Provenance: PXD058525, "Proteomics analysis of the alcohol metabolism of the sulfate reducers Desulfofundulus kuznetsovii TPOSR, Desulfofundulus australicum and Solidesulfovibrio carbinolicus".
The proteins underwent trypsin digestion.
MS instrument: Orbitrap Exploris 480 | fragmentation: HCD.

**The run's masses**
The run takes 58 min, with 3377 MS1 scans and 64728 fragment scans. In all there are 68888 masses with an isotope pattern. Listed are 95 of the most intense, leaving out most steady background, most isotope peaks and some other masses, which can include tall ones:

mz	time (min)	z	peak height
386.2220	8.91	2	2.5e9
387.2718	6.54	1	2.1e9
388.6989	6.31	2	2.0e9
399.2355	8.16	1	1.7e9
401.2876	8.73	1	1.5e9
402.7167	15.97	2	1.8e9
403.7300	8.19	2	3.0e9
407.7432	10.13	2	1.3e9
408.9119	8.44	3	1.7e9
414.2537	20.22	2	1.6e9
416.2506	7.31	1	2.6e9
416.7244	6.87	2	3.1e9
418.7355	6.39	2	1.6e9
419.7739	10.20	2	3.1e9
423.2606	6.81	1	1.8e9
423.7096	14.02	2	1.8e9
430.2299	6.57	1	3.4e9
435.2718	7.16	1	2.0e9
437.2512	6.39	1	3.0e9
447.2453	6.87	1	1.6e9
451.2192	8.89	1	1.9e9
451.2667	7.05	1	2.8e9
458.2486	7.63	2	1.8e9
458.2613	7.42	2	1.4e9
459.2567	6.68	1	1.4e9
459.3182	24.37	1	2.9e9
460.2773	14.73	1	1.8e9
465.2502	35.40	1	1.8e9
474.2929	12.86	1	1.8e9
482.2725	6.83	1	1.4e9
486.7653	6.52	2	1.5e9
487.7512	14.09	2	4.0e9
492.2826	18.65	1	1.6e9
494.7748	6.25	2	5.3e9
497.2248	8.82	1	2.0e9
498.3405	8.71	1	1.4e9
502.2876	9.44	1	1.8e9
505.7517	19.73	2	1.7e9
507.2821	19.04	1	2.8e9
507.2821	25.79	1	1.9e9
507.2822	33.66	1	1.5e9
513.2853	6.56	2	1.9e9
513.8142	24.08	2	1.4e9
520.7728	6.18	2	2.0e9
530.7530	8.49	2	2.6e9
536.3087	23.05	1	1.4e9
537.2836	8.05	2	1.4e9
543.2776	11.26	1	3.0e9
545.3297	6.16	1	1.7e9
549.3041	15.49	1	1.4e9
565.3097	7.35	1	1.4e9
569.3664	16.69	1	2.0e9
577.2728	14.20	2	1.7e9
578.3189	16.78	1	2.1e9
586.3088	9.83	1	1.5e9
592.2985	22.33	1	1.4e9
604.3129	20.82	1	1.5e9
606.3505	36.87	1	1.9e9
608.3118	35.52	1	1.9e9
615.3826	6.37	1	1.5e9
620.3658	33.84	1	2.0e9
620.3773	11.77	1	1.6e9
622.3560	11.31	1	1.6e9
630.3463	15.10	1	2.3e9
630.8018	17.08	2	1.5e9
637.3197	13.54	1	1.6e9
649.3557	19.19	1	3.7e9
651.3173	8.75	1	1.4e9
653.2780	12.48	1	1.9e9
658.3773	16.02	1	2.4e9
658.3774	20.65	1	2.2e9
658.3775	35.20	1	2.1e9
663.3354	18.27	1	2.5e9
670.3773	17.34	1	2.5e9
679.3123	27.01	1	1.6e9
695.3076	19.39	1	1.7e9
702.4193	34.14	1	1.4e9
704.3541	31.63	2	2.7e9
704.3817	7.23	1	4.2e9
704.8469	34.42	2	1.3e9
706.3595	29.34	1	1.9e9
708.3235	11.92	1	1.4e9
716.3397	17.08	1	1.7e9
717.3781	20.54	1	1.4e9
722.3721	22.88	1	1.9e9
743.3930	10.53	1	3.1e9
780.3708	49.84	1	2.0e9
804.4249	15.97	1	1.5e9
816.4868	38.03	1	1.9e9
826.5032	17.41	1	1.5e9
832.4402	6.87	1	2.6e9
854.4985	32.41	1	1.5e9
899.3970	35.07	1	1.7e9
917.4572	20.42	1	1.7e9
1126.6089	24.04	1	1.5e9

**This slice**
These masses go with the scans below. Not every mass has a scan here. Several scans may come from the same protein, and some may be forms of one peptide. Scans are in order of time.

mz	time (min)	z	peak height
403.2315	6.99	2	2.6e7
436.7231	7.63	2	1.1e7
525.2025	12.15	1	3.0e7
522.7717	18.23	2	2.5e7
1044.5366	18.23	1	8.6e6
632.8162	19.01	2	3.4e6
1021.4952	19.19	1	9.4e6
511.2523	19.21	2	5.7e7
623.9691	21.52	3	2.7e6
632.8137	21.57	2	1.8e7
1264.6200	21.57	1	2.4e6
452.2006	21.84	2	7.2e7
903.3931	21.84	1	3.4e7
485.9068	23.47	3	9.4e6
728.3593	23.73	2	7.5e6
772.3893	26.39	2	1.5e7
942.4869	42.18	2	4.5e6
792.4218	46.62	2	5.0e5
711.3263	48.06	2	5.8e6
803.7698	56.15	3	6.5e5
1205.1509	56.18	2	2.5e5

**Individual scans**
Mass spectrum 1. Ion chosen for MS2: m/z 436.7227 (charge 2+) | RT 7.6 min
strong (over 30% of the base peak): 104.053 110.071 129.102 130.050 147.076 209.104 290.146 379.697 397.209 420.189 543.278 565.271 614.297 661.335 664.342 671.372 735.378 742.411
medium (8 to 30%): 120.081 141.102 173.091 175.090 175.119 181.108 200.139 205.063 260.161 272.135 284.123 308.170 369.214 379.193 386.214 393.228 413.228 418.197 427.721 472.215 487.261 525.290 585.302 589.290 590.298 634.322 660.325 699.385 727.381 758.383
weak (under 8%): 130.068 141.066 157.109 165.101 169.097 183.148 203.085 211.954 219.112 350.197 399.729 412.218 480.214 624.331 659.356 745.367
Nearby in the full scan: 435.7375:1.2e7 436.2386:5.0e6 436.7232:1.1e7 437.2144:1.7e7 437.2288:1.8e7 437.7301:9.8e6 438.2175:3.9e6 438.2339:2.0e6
Ranking:
1. HAVGDAFR (95%)
Fragment annotation: 664.34: y6 | 110.07: H immonium | 735.38: y7 | 209.10: b2 | 565.27: y5 | 393.23: y3 | 175.12: y1 | 181.11: a2 | 120.08: F immonium | 427.72: precursor-18(2+) | 308.17: b3 | 480.21: b5 | 157.11: y1-18

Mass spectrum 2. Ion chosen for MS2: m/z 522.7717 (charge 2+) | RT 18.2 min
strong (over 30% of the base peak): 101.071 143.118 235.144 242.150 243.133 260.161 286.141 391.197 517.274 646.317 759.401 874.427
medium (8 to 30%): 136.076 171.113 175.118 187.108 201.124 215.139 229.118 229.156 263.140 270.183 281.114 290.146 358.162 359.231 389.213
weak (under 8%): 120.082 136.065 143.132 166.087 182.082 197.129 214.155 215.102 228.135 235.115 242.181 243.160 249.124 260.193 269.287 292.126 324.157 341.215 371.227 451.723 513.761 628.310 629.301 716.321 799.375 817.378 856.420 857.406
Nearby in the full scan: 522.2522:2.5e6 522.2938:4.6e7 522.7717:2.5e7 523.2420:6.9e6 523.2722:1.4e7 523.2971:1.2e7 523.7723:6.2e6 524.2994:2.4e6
Ranking:
1. GLDLEQVDR (99%)
Fragment annotation: 874.43: y7 | 143.12: a2 | 243.13: int(LE) | 646.32: y5 | 286.14: b3 | 759.40: y6 | 517.27: y4 | 101.07: Q immonium | 171.11: b2 | 187.11: int(VD-28) | 389.21: y3 | 175.12: y1 | 215.14: int(LE-28) | 201.12: int(LD-28) | 358.16: int(DLE) | 290.15: y2 | 229.12: int(LD) | 228.14: int(QV) | 215.10: int(VD) | 628.31: y5-18 | 856.42: y7-18 | 513.76: precursor-18(2+) | 857.41: y7-17

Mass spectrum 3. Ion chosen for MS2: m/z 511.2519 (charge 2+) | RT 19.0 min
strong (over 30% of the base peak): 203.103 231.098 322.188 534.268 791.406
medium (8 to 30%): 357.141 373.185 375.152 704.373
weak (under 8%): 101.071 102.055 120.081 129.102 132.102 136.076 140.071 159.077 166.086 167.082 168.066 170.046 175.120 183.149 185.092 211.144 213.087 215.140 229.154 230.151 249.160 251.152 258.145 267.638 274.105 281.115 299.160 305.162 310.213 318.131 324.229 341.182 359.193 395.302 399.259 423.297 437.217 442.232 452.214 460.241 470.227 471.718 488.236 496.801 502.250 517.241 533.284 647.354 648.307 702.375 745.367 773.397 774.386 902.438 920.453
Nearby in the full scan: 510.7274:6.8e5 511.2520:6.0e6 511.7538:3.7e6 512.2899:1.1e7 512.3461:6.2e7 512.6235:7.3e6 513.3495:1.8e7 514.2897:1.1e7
Ranking:
1. TESGIPDFR (99%)
Fragment annotation: 791.41: y7 | 322.19: y2 | 534.27: y4 | 203.10: a2 | 231.10: b2 | 704.37: y6 | 357.14: b4-18 | 375.15: b4 | 517.24: y4-17 | 460.24: a5 | 211.14: int(IP) | 175.12: y1 | 470.23: b5-18 | 318.13: b3 | 647.35: y5 | 920.45: y8 | 120.08: F immonium | 267.64: y4(2+) | 102.06: E immonium | 213.09: b2-18 | 773.40: y7-18 | 502.25: precursor-18(2+) | 305.16: y2-17 | 183.15: int(IP-28) | 488.24: b5 | 437.22: y3 | 902.44: y8-18 | 258.15: int(SGI) | 452.21: y8-17(2+) | 774.39: y7-17 | 274.11: int(ESG)

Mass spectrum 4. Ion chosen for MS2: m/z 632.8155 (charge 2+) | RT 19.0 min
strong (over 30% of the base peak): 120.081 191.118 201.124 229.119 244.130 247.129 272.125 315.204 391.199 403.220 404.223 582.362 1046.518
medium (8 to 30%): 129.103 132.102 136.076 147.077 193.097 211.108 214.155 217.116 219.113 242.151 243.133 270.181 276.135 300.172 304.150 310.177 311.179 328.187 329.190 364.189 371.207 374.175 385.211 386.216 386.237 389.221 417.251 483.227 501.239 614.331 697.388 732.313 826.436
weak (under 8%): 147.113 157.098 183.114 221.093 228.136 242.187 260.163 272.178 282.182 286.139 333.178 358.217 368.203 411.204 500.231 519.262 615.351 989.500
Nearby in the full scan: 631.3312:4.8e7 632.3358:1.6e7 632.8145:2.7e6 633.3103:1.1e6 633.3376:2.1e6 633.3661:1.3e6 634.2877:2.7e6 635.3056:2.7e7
Ranking:
1. AFGYEDPVAPAK (99%)
Fragment annotation: 1046.52: y10 | 191.12: a2 | 120.08: F immonium | 582.36: y6 | 315.20: y3 | 201.12: y2-17 | 826.44: y8 | 219.11: b2 | 697.39: y7 | 276.14: b3 | 136.08: Y immonium | 386.24: y4 | 129.10: y1-18 | 989.50: y9 | 147.11: y1

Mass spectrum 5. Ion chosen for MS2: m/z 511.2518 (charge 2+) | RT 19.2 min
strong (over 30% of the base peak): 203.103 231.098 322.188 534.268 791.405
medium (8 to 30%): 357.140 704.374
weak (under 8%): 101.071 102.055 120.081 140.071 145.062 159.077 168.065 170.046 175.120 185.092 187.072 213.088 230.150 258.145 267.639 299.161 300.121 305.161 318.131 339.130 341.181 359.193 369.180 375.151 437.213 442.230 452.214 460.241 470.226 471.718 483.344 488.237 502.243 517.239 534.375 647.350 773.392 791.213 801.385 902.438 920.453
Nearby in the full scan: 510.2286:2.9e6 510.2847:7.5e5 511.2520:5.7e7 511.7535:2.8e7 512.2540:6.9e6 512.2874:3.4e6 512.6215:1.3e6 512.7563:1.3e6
Same precursor as scan 3 and at about the same time. Shared peaks include scan 3's y2, y3, y4, y4(2+), y5, y6, y7 and y8.
Ranking:
1. TESGIPDFR (99%)
Fragment annotation: 791.41: y7 | 534.27: y4 | 322.19: y2 | 203.10: a2 | 231.10: b2 | 704.37: y6 | 357.14: b4-18 | 375.15: b4 | 517.24: y4-17 | 460.24: a5 | 647.35: y5 | 920.45: y8 | 318.13: b3 | 267.64: y4(2+) | 470.23: b5-18 | 175.12: y1 | 488.24: b5 | 437.21: y3 | 213.09: b2-18 | 102.06: E immonium | 502.24: precursor-18(2+) | 902.44: y8-18 | 120.08: F immonium | 305.16: y2-17 | 258.15: int(SGI) | 452.21: y8-17(2+) | 773.39: y7-18 | 300.12: b3-18 | 145.06: int(SG)

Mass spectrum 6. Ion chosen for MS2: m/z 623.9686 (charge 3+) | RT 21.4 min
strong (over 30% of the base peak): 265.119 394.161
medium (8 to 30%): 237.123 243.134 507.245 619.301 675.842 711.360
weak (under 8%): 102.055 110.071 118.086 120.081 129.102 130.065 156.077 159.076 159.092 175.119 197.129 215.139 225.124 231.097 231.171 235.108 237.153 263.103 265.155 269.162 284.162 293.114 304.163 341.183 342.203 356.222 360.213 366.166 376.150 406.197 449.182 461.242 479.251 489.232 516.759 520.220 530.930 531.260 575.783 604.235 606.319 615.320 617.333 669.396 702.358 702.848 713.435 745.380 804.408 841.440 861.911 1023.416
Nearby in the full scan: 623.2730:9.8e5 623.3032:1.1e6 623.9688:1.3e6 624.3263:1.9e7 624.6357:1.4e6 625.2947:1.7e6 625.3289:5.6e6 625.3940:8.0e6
Ranking:
1. FDWAISPTHPEREER (99%)
Fragment annotation: 675.84: y11(2+) | 619.30: y10(2+) | 711.36: y12(2+) | 159.09: W immonium | 804.41: y13(2+) | 575.78: y9(2+) | 120.08: F immonium | 861.91: y14(2+) | 520.22: b4 | 304.16: y2 | 110.07: H immonium | 102.06: E immonium | 235.11: a2 | 449.18: b3 | 263.10: b2 | 702.85: y12-17(2+) | 175.12: y1 | 702.36: y12-18(2+)

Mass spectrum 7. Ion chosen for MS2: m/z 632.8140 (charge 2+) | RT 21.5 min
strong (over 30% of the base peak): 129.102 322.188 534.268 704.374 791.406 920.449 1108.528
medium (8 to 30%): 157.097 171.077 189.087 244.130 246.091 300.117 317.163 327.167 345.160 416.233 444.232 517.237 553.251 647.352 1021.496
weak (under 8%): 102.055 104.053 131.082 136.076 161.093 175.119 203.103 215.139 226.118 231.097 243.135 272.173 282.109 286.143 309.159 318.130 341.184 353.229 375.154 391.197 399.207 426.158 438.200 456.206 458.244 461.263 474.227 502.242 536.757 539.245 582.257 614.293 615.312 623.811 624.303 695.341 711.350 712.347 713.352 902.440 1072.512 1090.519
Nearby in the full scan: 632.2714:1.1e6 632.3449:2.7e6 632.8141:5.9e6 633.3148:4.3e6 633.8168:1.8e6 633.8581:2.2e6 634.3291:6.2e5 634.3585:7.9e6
Relative to scan 3, the neutral mass is about 243.12 Da heavier. The peaks in common include scan 3's y1, y2, y4, y5, y6, y7 and y8.
Ranking:
1. GVSTESGIPDFR (99%)
Fragment annotation: 534.27: y4 | 791.41: y7 | 322.19: y2 | 920.45: y8 | 704.37: y6 | 129.10: a2 | 1108.53: y10 | 244.13: b3 | 157.10: b2 | 1021.50: y9 | 327.17: b4-18 | 171.08: int(ST-18) | 647.35: y5 | 189.09: int(ST) | 517.24: y4-17 | 300.12: int(STE-18) | 902.44: y8-18 | 502.24: y9-18(2+) | 161.09: int(ST-28) | 226.12: b3-18 | 175.12: y1 | 713.35: b8-18 | 456.21: b5-18 | 231.10: int(TE) | 318.13: int(STE) | 203.10: int(TE-28) | 623.81: precursor-18(2+) | 102.06: E immonium | 624.30: precursor-17(2+) | 375.15: int(TESG)

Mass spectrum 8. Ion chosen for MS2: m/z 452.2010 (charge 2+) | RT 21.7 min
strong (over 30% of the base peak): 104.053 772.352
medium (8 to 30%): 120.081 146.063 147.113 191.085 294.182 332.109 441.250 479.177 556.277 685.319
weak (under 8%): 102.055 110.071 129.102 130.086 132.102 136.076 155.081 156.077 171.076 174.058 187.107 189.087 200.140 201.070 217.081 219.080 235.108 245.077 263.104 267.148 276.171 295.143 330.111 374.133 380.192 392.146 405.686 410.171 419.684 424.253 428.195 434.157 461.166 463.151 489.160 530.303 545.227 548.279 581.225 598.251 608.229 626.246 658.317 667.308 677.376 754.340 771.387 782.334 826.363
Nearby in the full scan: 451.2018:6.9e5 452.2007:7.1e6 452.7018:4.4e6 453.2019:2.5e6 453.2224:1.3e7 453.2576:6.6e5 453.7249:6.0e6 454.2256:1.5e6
Ranking:
1. MSEDFFK (95%)
Fragment annotation: 772.35: y6 | 104.05: M immonium | 685.32: y5 | 294.18: y2 | 191.09: a2 | 332.11: int(SED) | 556.28: y4 | 441.25: y3 | 120.08: F immonium | 147.11: y1 | 479.18: int(SEDF) | 129.10: y1-18 | 219.08: b2 | 754.34: y6-18 | 667.31: y5-18 | 392.15: int(EDF) | 130.09: y1-17 | 102.06: E immonium | 217.08: int(SE) | 263.10: int(DF) | 245.08: int(ED) | 276.17: y2-18 | 267.15: int(FF-28) | 201.07: b2-18 | 235.11: int(DF-28) | 463.15: b4 | 330.11: b3-18 | 374.13: int(EDF-18) | 189.09: int(SE-28) | 410.17: int(DFF) | 295.14: int(FF)

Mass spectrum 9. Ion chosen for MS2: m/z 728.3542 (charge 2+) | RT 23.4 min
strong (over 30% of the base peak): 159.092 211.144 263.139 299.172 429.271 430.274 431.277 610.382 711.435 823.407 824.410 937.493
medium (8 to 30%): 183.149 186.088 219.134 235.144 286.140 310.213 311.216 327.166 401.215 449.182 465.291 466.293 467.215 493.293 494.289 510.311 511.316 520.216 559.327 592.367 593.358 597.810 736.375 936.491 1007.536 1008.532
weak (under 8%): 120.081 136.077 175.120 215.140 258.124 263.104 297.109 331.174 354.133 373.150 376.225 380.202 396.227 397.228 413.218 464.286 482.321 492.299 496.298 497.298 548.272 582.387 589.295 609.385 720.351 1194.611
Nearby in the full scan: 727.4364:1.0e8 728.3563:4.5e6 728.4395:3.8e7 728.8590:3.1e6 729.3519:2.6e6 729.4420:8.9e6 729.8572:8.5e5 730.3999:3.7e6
Relative to scan 6, the neutral mass is about 414.19 Da lighter. Shared peaks include scan 6's b2, b3, b4 and y1.
Ranking:
1. FDWAISPTHPER (99%)
Fragment annotation: 823.41: y7 | 159.09: W immonium | 736.38: y6 | 520.22: b4 | 936.49: y8 | 449.18: b3 | 401.22: y3 | 1007.54: y9 | 120.08: F immonium | 263.10: b2 | 175.12: y1

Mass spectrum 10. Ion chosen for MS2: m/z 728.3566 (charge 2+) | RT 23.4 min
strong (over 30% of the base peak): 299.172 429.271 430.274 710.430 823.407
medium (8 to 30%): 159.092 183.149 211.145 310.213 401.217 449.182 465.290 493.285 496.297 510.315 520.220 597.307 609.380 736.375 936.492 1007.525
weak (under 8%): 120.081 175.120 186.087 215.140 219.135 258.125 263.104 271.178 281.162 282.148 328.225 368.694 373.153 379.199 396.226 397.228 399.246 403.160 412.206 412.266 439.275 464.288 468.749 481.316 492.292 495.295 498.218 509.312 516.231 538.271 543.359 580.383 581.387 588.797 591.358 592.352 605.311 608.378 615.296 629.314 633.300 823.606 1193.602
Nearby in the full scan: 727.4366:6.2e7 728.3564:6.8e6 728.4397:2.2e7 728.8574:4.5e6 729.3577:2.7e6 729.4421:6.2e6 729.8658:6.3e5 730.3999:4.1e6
Same precursor as scan 9 and at about the same time. Recurring here: scan 9's b3, b4, y1, y3, y6, y7, y8 and y9.
Ranking:
1. FDWAISPTHPER (99%)
Fragment annotation: 823.41: y7 | 736.38: y6 | 936.49: y8 | 159.09: W immonium | 520.22: b4 | 449.18: b3 | 1007.53: y9 | 401.22: y3 | 597.31: y10(2+) | 373.15: int(DWA) | 412.21: y7(2+) | 120.08: F immonium | 633.30: b5 | 263.10: b2 | 588.80: y10-17(2+) | 368.69: y6(2+) | 1193.60: y10 | 175.12: y1 | 468.75: y8(2+) | 538.27: y4 | 605.31: a5 | 615.30: b5-18

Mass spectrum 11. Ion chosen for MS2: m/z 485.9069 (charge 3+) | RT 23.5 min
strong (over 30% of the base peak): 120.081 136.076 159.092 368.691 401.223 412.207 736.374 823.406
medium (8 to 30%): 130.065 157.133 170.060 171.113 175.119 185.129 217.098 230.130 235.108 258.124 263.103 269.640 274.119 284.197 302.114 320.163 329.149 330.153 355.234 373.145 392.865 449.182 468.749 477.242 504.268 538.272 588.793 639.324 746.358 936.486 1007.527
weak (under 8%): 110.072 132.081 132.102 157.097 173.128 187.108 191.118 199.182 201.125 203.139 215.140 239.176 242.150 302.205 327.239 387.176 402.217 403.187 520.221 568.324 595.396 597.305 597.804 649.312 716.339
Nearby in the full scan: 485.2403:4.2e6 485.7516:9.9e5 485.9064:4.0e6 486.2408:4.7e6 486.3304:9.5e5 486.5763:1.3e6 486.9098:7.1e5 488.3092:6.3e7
Same neutral mass as scan 10, at another charge and at about the same time. The peaks in common include scan 10's y6, y6(2+), y7, y7(2+), y8, y8(2+), y9 and y10(2+).
Ranking:
1. FDWAISPTHPER (99%)
Fragment annotation: 120.08: F immonium | 159.09: W immonium | 823.41: y7 | 412.21: y7(2+) | 736.37: y6 | 368.69: y6(2+) | 504.27: y9(2+) | 185.13: int(AI) | 235.11: a2 | 258.12: int(WA) | 936.49: y8 | 263.10: b2 | 468.75: y8(2+) | 157.13: int(AI-28) | 538.27: y4 | 302.11: int(DW) | 1007.53: y9 | 175.12: y1 | 588.79: y10-17(2+) | 320.16: y5(2+) | 639.32: y5 | 274.12: int(DW-28) | 230.13: int(WA-28) | 269.64: y4(2+) | 449.18: b3 | 110.07: H immonium | 597.80: y10(2+) iso1 | 597.31: y10(2+) | 201.13: int(IS) | 520.22: b4 | 173.13: int(IS-28)

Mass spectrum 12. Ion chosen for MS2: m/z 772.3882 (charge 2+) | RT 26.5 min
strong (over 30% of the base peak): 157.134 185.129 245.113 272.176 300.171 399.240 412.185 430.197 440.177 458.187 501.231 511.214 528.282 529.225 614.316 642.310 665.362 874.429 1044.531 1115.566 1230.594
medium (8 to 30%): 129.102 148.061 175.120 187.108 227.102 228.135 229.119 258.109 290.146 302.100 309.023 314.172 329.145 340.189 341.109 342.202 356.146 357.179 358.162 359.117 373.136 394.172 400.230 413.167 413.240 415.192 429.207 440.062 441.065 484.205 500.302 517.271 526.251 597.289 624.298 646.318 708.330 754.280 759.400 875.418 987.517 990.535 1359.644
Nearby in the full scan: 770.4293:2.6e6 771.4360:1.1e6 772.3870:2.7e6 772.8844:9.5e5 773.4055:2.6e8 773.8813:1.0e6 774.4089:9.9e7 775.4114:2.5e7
Relative to scan 2, this peptide measures about 499.23 Da heavier. Shared peaks include that scan's y1, y2, y4, y5, y6 and y7.
Ranking:
1. ALEDAGLDLEQVDR (99%)
Fragment annotation: 1044.53: y9 | 874.43: y7 | 157.13: a2 | 1230.59: y11 | 185.13: b2 | 1115.57: y10 | 759.40: y6 | 1359.64: y12 | 987.52: y8 | 646.32: y5 | 373.14: int(EDAG) | 429.21: y7-17(2+) | 175.12: y1 | 517.27: y4 | 357.18: int(EQV) | 358.16: int(LED) | 314.17: b3 | 290.15: y2 | 342.20: int(LDL)

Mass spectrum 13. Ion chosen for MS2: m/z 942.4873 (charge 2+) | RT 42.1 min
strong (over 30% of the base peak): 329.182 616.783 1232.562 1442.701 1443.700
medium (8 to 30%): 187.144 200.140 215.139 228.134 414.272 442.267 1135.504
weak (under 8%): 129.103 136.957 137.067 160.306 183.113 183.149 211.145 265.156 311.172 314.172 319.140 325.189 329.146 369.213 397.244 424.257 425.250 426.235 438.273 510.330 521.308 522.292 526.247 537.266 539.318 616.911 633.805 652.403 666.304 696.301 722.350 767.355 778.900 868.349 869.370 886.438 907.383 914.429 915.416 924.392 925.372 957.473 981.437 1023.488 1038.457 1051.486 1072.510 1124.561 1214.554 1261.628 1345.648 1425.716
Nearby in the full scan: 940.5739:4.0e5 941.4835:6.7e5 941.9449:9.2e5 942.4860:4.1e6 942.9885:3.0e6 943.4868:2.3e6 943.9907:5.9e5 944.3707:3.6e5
Ranking:
1. TINIPLPPGLGDETFHY (99%)
Fragment annotation: 329.18: b3 | 1232.56: y11 | 1443.70: y13 iso1 | 1442.70: y13 | 616.78: y11(2+) | 200.14: int(IN-28) | 215.14: b2 | 414.27: a4 | 442.27: b4 | 187.14: a2 | 228.13: int(IN) | 1135.50: y10 | 1038.46: y9 | 539.32: b5 | 211.15: int(IP) | 652.40: b6 | 1345.65: y12 | 1214.55: y11-18 | 183.15: int(IP-28) | 868.35: y7 | 696.30: y5 | 319.14: y2 | 537.27: int(PPGLGD) | 424.26: b4-18 | 522.29: b5-17 | 311.17: b3-18 | 981.44: y8 | 521.31: b5-18 | 325.19: int(NIP) | 438.27: int(INIP)

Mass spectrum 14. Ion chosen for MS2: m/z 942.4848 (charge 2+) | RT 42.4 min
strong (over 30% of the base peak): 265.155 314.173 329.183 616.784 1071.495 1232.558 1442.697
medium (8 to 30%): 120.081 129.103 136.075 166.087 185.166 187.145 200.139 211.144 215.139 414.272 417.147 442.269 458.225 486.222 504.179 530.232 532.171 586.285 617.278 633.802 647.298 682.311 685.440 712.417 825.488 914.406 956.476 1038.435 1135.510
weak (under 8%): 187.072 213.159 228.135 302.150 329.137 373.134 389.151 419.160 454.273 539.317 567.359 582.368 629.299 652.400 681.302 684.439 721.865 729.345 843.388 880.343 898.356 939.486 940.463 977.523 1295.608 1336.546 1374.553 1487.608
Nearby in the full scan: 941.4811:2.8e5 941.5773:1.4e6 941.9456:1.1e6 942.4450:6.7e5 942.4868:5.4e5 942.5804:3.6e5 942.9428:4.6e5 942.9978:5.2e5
Same precursor as scan 13 and at about the same time. Recurring here: that scan's b3, b4, b5, b6, y10, y11, y11(2+) and y13.
Ranking:
1. TINIPLPPGLGDETFHY (90%)
Fragment annotation: 329.18: b3 | 1232.56: y11 | 1442.70: y13 | 616.78: y11(2+) | 442.27: b4 | 200.14: int(IN-28) | 414.27: a4 | 215.14: b2 | 1135.51: y10 | 187.15: a2 | 136.08: Y immonium | 211.14: int(IP) | 120.08: F immonium | 228.14: int(IN) | 539.32: b5 | 652.40: b6

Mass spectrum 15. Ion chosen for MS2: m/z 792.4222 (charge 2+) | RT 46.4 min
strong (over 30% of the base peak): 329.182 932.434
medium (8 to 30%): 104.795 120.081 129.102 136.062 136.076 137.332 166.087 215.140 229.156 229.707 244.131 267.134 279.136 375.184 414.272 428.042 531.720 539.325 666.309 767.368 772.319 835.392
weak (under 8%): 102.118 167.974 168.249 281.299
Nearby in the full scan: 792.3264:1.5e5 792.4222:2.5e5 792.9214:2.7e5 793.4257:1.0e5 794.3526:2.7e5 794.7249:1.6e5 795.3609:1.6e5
Against scan 14, the neutral mass is about 300.13 Da lighter. Recurring here: scan 14's b2, b3 and b5. Moved by the same mass: that scan's y10 to 835.39 (y8 here), y11 to 932.43 (y9 here).
Ranking:
1. TINIPLPPGLGDETF (99%)
Fragment annotation: 932.43: y9 | 329.18: b3 | 120.08: F immonium | 215.14: b2 | 267.13: y2 | 166.09: y1 | 835.39: y8 | 539.33: b5

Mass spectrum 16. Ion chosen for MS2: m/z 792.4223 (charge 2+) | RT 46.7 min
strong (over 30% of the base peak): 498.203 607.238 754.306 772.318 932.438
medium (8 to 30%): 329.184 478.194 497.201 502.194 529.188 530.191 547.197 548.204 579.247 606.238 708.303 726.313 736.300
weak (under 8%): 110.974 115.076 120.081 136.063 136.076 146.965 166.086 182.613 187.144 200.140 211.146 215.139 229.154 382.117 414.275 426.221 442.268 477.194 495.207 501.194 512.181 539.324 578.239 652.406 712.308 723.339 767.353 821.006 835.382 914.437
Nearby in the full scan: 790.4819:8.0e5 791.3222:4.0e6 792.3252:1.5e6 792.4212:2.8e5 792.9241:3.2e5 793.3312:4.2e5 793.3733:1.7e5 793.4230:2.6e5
Same precursor as scan 15 and at about the same time. Recurring here: that scan's b2, b3, b5, y1, y8 and y9.
Ranking:
1. TINIPLPPGLGDETF (90%)
Fragment annotation: 932.44: y9 | 329.18: b3 | 652.41: b6 | 835.38: y8 | 120.08: F immonium | 215.14: b2 | 166.09: y1 | 539.32: b5 | 914.44: y9-18 | 442.27: b4 | 414.28: a4 | 187.14: a2

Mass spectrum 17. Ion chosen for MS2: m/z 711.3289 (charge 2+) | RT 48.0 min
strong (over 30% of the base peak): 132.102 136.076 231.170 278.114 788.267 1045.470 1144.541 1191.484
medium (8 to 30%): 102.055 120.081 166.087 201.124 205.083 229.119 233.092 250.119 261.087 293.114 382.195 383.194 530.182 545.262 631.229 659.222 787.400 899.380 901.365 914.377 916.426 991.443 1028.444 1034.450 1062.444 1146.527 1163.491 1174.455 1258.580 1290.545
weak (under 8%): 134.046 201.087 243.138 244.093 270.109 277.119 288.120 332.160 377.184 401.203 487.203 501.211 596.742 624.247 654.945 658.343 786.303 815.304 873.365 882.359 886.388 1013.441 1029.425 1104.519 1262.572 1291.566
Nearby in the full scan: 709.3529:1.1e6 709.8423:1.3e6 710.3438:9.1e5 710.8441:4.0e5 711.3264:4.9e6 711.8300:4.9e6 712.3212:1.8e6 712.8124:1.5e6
Ranking:
1. YNVFTEADYGSR (80%)
2. another sequence or form (20%)
Fragment annotation: 136.08: Y immonium | 278.11: b2 | 1144.54: y10 | 1045.47: y9 | 102.06: E immonium | 261.09: b2-17 | 1258.58: y11 | 1028.44: y9-17 | 250.12: a2 | 120.08: F immonium | 377.18: b3

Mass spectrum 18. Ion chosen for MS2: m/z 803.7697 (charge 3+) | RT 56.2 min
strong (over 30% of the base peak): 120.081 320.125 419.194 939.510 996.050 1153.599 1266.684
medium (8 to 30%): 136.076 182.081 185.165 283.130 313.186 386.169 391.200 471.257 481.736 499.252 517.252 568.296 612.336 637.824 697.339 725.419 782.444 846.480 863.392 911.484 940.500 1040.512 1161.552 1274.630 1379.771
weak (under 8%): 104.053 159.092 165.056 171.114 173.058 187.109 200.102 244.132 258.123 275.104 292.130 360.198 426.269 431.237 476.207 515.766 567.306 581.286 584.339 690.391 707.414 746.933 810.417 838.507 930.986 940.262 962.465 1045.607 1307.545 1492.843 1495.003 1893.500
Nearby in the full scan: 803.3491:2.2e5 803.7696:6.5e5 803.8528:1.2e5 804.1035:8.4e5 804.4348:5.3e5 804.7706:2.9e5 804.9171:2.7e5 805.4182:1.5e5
Ranking:
1. DGFVIGEGAAILILETLEHAQGR (99%)
Fragment annotation: 320.13: b3 | 120.08: F immonium | 939.51: y18(2+) | 996.05: y19(2+) | 1153.60: y10 | 419.19: b4 | 1266.68: y11 | 1040.51: y9 | 911.48: y8 | 1379.77: y12 | 846.48: y16(2+) | 568.30: y5 | 391.20: a4 | 782.44: y14(2+) | 697.34: y6 | 313.19: int(GAAI) | 431.24: y4 | 200.10: int(AQ) | 810.42: y7 | 746.93: y13(2+) | 292.13: a3 | 930.99: y18-17(2+) | 690.39: y12(2+) | 360.20: y3 | 171.11: int(IG) | 1492.84: y13 | 173.06: b2

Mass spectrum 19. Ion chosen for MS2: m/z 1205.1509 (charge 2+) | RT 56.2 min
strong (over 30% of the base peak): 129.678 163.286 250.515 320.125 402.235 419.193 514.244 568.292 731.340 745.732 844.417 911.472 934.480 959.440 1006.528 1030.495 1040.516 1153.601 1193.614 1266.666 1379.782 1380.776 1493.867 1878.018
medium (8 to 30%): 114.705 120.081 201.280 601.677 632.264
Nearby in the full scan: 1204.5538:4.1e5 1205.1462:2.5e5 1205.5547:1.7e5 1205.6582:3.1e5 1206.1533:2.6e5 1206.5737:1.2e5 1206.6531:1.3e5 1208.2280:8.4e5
Same neutral mass as scan 18, in a different charge state and at about the same time. Shared peaks include scan 18's b3, b4, y5, y8, y9, y10 and y12.
Ranking:
1. DGFVIGEGAAILILETLEHAQGR (90%)
Fragment annotation: 1380.78: y12 iso1 | 1379.78: y12 | 320.13: b3 | 1153.60: y10 | 1040.52: y9 | 419.19: b4 | 568.29: y5 | 911.47: y8 | 1878.02: y18 | 120.08: F immonium

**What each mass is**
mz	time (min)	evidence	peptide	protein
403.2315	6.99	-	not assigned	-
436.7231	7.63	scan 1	HAVGDAFR	3-oxoacyl-[acyl-carrier-protein] synthase 2 (A0A1M6EKQ5)
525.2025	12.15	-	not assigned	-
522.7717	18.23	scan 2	GLDLEQVDR	3-oxoacyl-[acyl-carrier-protein] synthase 2 (A0A1M6EKQ5)
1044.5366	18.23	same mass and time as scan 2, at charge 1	GLDLEQVDR	3-oxoacyl-[acyl-carrier-protein] synthase 2 (A0A1M6EKQ5)
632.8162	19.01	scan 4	AFGYEDPVAPAK	rplJ
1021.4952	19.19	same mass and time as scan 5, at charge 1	TESGIPDFR	protein acetyllysine N-acetyltransferase (A0A1M4Z2Y2)
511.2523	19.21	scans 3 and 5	TESGIPDFR	protein acetyllysine N-acetyltransferase (A0A1M4Z2Y2)
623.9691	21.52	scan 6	FDWAISPTHPEREER	Acetoin utilization deacetylase AcuC (A0A1M6BMN4)
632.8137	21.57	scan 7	GVSTESGIPDFR	protein acetyllysine N-acetyltransferase (A0A1M4Z2Y2)
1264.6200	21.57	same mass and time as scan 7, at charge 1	GVSTESGIPDFR	protein acetyllysine N-acetyltransferase (A0A1M4Z2Y2)
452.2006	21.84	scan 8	MSEDFFK	protein acetyllysine N-acetyltransferase (A0A1M4Z2Y2)
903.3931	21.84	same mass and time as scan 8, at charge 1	MSEDFFK	protein acetyllysine N-acetyltransferase (A0A1M4Z2Y2)
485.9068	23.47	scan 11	FDWAISPTHPER	Acetoin utilization deacetylase AcuC (A0A1M6BMN4)
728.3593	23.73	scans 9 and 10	FDWAISPTHPER	Acetoin utilization deacetylase AcuC (A0A1M6BMN4)
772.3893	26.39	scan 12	ALEDAGLDLEQVDR	3-oxoacyl-[acyl-carrier-protein] synthase 2 (A0A1M6EKQ5)
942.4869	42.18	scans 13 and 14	TINIPLPPGLGDETFHY	Acetoin utilization deacetylase AcuC (A0A1M6BMN4)
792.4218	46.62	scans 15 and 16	TINIPLPPGLGDETF	Acetoin utilization deacetylase AcuC (A0A1M6BMN4)
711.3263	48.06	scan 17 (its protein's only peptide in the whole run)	YNVFTEADYGSR (uncertain)	Methyl-accepting chemotaxis protein (A0A4P6HY14), if the peptide is right (rests on one peptide)
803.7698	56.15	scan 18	DGFVIGEGAAILILETLEHAQGR	3-oxoacyl-[acyl-carrier-protein] synthase 2 (A0A1M6EKQ5)
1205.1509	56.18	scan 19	DGFVIGEGAAILILETLEHAQGR	3-oxoacyl-[acyl-carrier-protein] synthase 2 (A0A1M6EKQ5)

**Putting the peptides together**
- Scans 1, 2, 12, 18 and 19: 4 peptides of 3-oxoacyl-[acyl-carrier-protein] synthase 2 (SAMN02745219_01232, A0A1M6EKQ5, Desulfofundulus thermosubterraneus). These scans cover residues 84-97, 168-175 and 227-249 of its 411 residues.
- Scans 3, 5, 7 and 8: 3 peptides of protein acetyllysine N-acetyltransferase (SAMN02745218_01508, A0A1M4Z2Y2, Desulfofundulus australicus). These scans cover residues 27-38 and 173-179 of its 251 residues.
- Scans 6, 9, 10, 11, 13, 14, 15 and 16: 4 peptides of Acetoin utilization deacetylase AcuC (SAMN02745219_00449, A0A1M6BMN4, Desulfofundulus thermosubterraneus). These scans cover residues 14-28 and 197-213 of its 456 residues.